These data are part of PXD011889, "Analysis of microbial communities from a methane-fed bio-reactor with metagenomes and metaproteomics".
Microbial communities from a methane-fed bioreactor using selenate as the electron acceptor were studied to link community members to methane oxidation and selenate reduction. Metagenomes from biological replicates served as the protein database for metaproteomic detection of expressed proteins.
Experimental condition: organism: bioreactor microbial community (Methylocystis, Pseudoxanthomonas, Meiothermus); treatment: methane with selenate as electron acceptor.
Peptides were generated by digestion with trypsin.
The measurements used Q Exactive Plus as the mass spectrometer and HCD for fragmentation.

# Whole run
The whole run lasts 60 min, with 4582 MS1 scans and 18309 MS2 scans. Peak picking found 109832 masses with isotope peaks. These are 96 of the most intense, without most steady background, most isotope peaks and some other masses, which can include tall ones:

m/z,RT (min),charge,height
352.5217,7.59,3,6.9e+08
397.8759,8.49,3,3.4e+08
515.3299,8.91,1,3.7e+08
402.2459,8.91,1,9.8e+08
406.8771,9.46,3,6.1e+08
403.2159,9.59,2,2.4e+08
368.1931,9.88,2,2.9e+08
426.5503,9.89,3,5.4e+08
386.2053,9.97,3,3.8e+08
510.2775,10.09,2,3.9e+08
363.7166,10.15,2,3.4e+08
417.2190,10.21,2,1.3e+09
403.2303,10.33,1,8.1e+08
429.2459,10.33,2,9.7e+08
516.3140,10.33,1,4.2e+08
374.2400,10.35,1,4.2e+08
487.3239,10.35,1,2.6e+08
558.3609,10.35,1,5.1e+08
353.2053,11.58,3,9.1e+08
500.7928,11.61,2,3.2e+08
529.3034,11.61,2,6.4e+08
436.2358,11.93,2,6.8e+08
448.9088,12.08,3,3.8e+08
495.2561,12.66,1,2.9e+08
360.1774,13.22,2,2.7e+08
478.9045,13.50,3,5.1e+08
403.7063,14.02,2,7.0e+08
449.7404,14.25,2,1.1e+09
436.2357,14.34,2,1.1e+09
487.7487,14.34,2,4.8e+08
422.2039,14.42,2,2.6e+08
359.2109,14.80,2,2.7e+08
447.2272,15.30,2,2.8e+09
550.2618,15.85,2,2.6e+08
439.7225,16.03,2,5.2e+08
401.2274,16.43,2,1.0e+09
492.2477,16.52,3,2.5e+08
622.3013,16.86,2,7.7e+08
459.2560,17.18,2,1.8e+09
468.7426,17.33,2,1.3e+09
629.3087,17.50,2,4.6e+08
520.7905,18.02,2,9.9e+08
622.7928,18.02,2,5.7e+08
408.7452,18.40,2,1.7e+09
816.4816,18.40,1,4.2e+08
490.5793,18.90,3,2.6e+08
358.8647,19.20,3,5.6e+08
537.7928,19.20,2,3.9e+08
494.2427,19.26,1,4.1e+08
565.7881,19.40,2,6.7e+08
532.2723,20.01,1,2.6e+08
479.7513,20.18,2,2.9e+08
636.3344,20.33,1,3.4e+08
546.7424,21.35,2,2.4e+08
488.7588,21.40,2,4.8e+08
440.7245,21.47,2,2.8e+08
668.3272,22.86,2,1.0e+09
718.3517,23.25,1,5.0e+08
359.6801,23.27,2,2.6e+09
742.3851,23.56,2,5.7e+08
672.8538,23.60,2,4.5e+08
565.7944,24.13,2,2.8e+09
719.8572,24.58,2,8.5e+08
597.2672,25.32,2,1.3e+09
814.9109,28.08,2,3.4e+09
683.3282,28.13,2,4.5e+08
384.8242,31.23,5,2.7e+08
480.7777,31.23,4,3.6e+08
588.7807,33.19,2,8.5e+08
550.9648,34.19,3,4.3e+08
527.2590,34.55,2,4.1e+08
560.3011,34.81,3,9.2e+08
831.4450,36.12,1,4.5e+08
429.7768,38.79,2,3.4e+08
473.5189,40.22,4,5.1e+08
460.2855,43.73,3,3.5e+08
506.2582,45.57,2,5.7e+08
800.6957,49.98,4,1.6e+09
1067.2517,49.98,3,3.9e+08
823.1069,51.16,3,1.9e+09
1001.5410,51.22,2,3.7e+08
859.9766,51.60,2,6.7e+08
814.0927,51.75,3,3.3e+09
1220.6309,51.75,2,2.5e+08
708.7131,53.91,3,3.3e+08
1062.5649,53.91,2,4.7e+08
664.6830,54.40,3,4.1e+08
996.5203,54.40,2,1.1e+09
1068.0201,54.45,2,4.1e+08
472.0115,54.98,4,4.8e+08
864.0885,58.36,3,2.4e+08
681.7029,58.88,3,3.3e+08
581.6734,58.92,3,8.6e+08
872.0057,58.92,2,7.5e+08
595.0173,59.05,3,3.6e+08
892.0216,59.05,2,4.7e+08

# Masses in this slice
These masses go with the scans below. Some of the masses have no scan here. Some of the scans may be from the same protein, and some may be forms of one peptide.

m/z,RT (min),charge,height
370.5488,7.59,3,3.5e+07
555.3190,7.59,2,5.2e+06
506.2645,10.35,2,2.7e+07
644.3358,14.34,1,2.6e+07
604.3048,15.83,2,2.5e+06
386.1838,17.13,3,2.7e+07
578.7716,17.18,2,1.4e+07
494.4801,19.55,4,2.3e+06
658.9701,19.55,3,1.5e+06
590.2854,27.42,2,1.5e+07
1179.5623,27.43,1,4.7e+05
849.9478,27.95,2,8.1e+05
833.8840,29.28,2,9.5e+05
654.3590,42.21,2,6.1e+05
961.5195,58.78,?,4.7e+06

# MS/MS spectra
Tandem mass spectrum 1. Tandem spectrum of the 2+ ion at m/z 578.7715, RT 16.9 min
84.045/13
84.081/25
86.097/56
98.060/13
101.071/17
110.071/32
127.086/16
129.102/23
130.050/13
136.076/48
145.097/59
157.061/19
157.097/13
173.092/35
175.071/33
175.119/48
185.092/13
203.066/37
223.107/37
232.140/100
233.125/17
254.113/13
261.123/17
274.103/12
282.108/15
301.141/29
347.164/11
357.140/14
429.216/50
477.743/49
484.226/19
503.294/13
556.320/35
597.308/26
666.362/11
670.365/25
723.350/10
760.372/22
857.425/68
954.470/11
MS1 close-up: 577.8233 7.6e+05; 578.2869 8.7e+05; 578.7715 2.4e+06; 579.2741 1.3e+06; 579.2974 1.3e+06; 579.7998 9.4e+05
Rank 1: DSPPYLHDGR
Match confidence: firm
Annotation: 232.140 = y2+; 857.425 = y7+; 86.097 = immonium L/I; 429.216 = y7++; 477.743 = y8++; 136.076 = immonium Y; 175.119 = y1+; 203.066 = b2+; 175.071 = a2+; 110.071 = immonium H; 597.308 = y5+; 760.372 = y6+; 484.226 = y4+; 261.123 = PY internal; 282.108 = b3-H2O+; 157.097 = SP-CO internal; 185.092 = SP internal; 347.164 = y3+; 954.470 = y8+; 723.350 = PPYLHD internal

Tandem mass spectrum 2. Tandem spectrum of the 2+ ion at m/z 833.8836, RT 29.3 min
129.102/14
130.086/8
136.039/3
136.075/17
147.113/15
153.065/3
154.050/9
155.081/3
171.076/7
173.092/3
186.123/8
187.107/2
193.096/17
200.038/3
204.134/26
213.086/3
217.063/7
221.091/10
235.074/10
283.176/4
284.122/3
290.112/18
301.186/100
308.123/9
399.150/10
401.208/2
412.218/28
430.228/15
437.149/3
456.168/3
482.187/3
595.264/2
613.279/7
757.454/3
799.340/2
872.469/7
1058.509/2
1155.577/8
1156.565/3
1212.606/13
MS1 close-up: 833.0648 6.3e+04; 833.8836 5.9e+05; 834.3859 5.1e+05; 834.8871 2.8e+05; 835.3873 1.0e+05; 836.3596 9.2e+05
Rank 1: GYSM[+15.9949]GPDADTLIEPGK
Match confidence: firm
Annotation: 301.186 = y3+; 412.218 = y4-H2O+; 204.134 = y2+; 290.112 = b3-H2O+; 193.096 = a2+; 136.075 = immonium Y; 147.113 = y1+; 430.228 = y4+; 129.102 = y1-H2O+; 1212.606 = y12+; 399.150 = PDAD internal; 235.074 = SM[+15.9949] internal; 221.091 = b2+; 308.123 = b3+; 186.123 = y2-H2O+; 130.086 = y1-NH3+; 1155.577 = y11+; 613.279 = PDADTL internal; 217.063 = SM[+15.9949]-H2O internal; 872.469 = y8+; 283.176 = y3-H2O+; 284.122 = PDA internal; 155.081 = GP internal; 213.086 = PD internal; 437.149 = b4-H2O+; 187.107 = y2-NH3+

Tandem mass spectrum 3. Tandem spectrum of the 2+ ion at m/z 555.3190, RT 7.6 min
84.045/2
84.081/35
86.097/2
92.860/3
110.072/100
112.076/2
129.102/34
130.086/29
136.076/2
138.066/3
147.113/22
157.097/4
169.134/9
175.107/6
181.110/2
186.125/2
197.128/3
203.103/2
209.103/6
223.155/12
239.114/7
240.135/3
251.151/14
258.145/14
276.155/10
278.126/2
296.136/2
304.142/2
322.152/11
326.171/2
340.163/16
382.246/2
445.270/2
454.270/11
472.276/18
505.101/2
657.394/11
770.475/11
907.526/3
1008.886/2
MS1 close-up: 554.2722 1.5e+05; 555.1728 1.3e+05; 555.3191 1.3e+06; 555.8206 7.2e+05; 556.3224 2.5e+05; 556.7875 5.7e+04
Rank 1: TTHLGKPVEK
Match confidence: firm
Annotation: 110.072 = immonium H; 84.081 = immonium K-NH3; 129.102 = y1-H2O+; 130.086 = y1-NH3+; 147.113 = y1+; 472.276 = y4+; 340.163 = b3+; 251.151 = HL internal; 258.145 = y2-H2O+; 223.155 = HL-CO internal; 657.394 = y6+; 770.475 = y7+; 322.152 = b3-H2O+; 454.270 = y8++; 276.155 = y2+; 169.134 = PV-CO internal; 239.114 = TH internal; 175.107 = a2+; 197.128 = PV internal; 326.171 = PVE internal; 86.097 = immonium L/I; 445.270 = y8-H2O++; 186.125 = GK internal; 203.103 = b2+; 84.045 = immonium E-H2O; 382.246 = GKPV internal

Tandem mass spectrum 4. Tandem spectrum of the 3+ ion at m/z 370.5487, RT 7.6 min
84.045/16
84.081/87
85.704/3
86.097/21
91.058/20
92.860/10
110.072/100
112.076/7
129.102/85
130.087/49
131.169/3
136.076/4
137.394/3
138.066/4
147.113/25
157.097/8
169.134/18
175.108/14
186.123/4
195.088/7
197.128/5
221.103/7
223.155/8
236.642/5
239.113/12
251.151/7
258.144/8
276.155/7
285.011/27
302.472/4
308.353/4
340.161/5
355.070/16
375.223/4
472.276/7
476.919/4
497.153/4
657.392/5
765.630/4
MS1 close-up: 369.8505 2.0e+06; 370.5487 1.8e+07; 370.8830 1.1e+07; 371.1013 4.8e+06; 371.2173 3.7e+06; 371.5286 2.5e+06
Same neutral mass as scan 3, at another charge and at about the same time. Recurring here: that scan's b3+, y1+, y2+, y4+ and y6+.
Rank 1: TTHLGKPVEK
Match confidence: firm
Annotation: 110.072 = immonium H; 84.081 = immonium K-NH3; 129.102 = y1-H2O+; 130.087 = y1-NH3+; 147.113 = y1+; 86.097 = immonium L/I; 84.045 = immonium E-H2O; 175.108 = a2+; 258.144 = y2-H2O+; 276.155 = y2+; 472.276 = y4+; 236.642 = y4++; 340.161 = b3+; 657.392 = y6+; 375.223 = y3+

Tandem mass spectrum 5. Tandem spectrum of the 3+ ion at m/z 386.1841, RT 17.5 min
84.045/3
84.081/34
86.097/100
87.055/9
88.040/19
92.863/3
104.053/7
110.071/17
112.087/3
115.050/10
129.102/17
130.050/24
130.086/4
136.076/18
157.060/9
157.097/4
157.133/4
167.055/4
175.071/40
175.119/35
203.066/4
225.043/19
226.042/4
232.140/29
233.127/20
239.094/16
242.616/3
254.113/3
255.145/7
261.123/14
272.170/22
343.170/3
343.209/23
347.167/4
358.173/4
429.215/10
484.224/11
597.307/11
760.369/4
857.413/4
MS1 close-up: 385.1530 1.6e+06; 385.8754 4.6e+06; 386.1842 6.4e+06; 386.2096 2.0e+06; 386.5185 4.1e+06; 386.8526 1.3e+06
The same neutral mass as scan 1, at another charge. The peaks in common include scan 1's y1+, y2+, y3+, y4+, y5+, y6+, y7+ and y7++.
Rank 1: DSPPYLHDGR
Match confidence: firm
Annotation: 86.097 = immonium L/I; 175.071 = a2+; 175.119 = y1+; 232.140 = y2+; 233.127 = PY-CO internal; 88.040 = a1+; 136.076 = immonium Y; 110.071 = immonium H; 261.123 = PY internal; 484.224 = y4+; 597.307 = y5+; 429.215 = y7++; 760.369 = y6+; 857.413 = y7+; 358.173 = PPY internal; 347.167 = y3+; 203.066 = b2+; 112.087 = immonium R-NH3; 242.616 = y4++

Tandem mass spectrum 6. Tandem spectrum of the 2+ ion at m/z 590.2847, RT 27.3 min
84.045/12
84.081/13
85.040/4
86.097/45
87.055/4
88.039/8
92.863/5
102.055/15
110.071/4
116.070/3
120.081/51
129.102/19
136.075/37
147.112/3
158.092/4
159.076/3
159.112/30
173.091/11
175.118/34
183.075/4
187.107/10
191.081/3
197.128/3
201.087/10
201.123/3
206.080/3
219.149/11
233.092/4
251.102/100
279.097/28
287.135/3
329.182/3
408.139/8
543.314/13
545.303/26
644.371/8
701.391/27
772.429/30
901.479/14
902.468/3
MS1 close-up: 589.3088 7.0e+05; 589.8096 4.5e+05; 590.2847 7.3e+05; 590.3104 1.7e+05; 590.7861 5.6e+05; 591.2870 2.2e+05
Rank 1: DYEAGVGALER
Match confidence: firm
Annotation: 251.102 = a2+; 86.097 = immonium L/I; 136.075 = immonium Y; 175.118 = y1+; 772.429 = y8+; 279.097 = b2+; 701.391 = y7+; 545.303 = y5+; 102.055 = immonium E; 901.479 = y9+; 84.045 = immonium E-H2O; 173.091 = EA-CO internal; 201.087 = EA internal; 644.371 = y6+; 408.139 = b3+; 88.039 = a1+; 158.092 = y1-NH3+; 183.075 = EA-H2O internal; 287.135 = y2-NH3+

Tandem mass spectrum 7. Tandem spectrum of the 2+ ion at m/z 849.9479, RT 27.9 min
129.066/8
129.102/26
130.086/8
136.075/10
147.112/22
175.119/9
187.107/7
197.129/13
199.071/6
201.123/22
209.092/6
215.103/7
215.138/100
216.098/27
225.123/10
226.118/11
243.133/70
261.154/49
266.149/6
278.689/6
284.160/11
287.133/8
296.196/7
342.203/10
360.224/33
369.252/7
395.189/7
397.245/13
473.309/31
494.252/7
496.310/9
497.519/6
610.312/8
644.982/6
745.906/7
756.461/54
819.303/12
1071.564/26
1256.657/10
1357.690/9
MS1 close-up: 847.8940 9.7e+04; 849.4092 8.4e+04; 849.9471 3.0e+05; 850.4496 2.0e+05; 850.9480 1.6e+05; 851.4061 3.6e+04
Rank 1: EIVTNAGEEPSVIVNK
Match confidence: firm
Annotation: 215.138 = a2+; 243.133 = b2+; 756.461 = y7+; 261.154 = y2+; 360.224 = y3+; 473.309 = y4+; 216.098 = TN internal; 1071.564 = y10+; 129.102 = y1-H2O+; 201.123 = VT internal; 147.112 = y1+; 397.245 = PSVI internal; 284.160 = PSV internal; 342.203 = b3+; 225.123 = b2-H2O+; 1256.657 = y12+; 1357.690 = y13+; 496.310 = PSVIV internal; 130.086 = y1-NH3+; 610.312 = b6-H2O+; 129.066 = AG internal; 287.133 = TNA internal; 187.107 = SV internal; 266.149 = PSV-H2O internal

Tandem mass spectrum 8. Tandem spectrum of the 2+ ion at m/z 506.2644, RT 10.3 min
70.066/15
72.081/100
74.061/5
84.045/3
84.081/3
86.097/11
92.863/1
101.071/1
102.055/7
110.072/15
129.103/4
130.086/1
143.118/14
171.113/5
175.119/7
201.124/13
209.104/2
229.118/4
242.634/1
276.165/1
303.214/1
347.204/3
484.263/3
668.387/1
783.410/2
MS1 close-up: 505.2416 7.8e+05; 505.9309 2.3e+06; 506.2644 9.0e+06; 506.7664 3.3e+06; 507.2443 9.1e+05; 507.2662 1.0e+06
Rank 1: VEDALHATR
Match confidence: firm
Annotation: 72.081 = immonium V; 110.072 = immonium H; 201.124 = a2+; 86.097 = immonium L/I; 102.055 = immonium E; 175.119 = y1+; 74.061 = immonium T; 229.118 = b2+; 84.045 = immonium E-H2O; 484.263 = y4+; 347.204 = y3+; 783.410 = y7+; 209.104 = HA internal; 242.634 = y4++; 276.165 = y2+; 668.387 = y6+

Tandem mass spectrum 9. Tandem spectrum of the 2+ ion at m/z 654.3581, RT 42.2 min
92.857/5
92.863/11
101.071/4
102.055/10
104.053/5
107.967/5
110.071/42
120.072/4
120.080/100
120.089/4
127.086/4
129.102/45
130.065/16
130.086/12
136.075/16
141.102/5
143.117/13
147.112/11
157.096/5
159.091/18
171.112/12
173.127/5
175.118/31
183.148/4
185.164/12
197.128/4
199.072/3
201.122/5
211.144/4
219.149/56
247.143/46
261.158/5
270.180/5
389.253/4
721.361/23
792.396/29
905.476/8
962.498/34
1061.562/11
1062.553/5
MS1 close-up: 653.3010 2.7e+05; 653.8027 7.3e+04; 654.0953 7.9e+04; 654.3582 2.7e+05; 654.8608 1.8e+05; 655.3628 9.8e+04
Rank 1: VFVGIAGGEFGVR
Match confidence: firm
Annotation: 120.080 = immonium F; 219.149 = a2+; 247.143 = b2+; 129.102 = VG-CO internal; 962.498 = y10+; 175.118 = y1+; 792.396 = y8+; 721.361 = y7+; 143.117 = GI-CO internal; 171.112 = GI internal; 1061.562 = y11+; 102.055 = immonium E; 905.476 = y9+; 157.096 = VG internal; 270.180 = VGI internal

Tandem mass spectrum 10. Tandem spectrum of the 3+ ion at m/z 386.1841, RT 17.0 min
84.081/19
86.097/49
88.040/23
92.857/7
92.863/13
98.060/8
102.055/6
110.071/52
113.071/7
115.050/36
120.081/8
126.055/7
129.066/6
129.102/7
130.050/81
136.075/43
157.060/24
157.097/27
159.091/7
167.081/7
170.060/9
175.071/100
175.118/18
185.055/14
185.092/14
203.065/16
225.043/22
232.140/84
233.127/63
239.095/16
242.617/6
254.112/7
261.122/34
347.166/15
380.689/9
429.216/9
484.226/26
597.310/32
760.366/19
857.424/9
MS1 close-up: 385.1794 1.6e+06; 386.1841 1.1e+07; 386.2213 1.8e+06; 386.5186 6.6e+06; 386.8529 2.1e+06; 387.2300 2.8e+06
The same precursor as scan 5. Shared peaks include that scan's y2+, y3+, y4+, y4++, y5+, y6+, y7+ and y7++.
Rank 1: DSPPYLHDGR
Match confidence: firm
Annotation: 175.071 = a2+; 232.140 = y2+; 233.127 = PY-CO internal; 110.071 = immonium H; 86.097 = immonium L/I; 136.075 = immonium Y; 261.122 = PY internal; 597.310 = y5+; 157.097 = SP-CO internal; 484.226 = y4+; 88.040 = a1+; 760.366 = y6+; 175.118 = y1+; 203.065 = b2+; 347.166 = y3+; 185.092 = SP internal; 185.055 = b2-H2O+; 429.216 = y7++; 857.424 = y7+; 380.689 = y6++; 167.081 = SP-H2O internal; 242.617 = y4++

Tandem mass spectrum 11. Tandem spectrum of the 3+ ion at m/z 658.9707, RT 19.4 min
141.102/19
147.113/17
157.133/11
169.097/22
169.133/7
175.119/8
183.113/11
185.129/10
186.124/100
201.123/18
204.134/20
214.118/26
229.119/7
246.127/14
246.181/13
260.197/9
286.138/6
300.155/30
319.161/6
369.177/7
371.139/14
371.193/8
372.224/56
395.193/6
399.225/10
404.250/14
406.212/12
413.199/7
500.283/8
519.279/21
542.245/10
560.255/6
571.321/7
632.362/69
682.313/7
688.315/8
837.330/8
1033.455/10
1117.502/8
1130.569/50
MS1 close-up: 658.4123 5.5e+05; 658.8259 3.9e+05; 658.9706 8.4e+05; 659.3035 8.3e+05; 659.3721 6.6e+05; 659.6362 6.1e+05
Rank 1: EVC[+57.0215]LLDQPSNHPEHN[+0.9840]GK
Match confidence: good
Annotation: 186.124 = y2-H2O+; 204.134 = y2+; 201.123 = a2+; 147.113 = y1+; 371.139 = b3-H2O+; 1117.502 = y10+; 682.313 = y6+; 229.119 = b2+; 319.161 = y3+

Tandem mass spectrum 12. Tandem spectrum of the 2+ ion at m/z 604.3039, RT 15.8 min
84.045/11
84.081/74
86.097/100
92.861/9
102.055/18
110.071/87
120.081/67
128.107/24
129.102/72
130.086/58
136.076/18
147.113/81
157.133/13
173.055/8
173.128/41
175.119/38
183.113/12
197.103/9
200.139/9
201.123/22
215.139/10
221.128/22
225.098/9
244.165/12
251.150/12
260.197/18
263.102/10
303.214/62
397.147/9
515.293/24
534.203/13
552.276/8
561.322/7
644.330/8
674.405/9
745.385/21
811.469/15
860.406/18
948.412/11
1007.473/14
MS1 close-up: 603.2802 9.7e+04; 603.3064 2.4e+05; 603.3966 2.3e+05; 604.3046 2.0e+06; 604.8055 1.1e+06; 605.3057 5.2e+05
Rank 1: unknown

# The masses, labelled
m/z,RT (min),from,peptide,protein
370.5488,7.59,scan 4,TTHLGKPVEK,"PQQ-dependent dehydrogenase, methanol/ethanol family (A0ABX6EIM0)"
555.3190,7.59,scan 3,TTHLGKPVEK,"PQQ-dependent dehydrogenase, methanol/ethanol family (A0ABX6EIM0)"
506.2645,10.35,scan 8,VEDALHATR,groEL
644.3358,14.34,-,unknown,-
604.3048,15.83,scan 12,unknown,-
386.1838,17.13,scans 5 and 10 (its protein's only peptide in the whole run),DSPPYLHDGR,Cytochrome b6 (A0A9W6LRW6) (rests on one peptide)
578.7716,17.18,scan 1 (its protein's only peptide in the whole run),DSPPYLHDGR,Cytochrome b6 (A0A9W6LRW6) (rests on one peptide)
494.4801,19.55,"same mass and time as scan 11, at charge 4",EVC[+57.0215]LLDQPSNHPEHN[+0.9840]GK,tsf
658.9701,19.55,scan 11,EVC[+57.0215]LLDQPSNHPEHN[+0.9840]GK,tsf
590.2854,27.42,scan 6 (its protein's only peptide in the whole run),DYEAGVGALER,Tetratricopeptide repeat protein (A0A9W6GTI1) (rests on one peptide)
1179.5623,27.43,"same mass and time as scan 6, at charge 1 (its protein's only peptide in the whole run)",DYEAGVGALER,Tetratricopeptide repeat protein (A0A9W6GTI1) (rests on one peptide)
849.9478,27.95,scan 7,EIVTNAGEEPSVIVNK,groEL
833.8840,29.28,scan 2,GYSM[+15.9949]GPDADTLIEPGK,"PQQ-dependent dehydrogenase, methanol/ethanol family (A0ABX6EIM0)"
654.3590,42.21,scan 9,VFVGIAGGEFGVR,"PQQ-dependent dehydrogenase, methanol/ethanol family (A0ABX6EIM0)"
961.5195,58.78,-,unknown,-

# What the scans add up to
- Scans 2, 3, 4 and 9: 3 peptides of PQQ-dependent dehydrogenase, methanol/ethanol family (F7D13_10890, A0ABX6EIM0, Methylocystis rosea). These scans cover residues 195-207 and 224-249 of its 613 residues.
- Scans 7 and 8: 2 peptides of Chaperonin GroEL (groEL, A0AAW8GA62, Pseudoxanthomonas winnipegensis). These scans cover residues 396-404 and 453-468 of its 546 residues.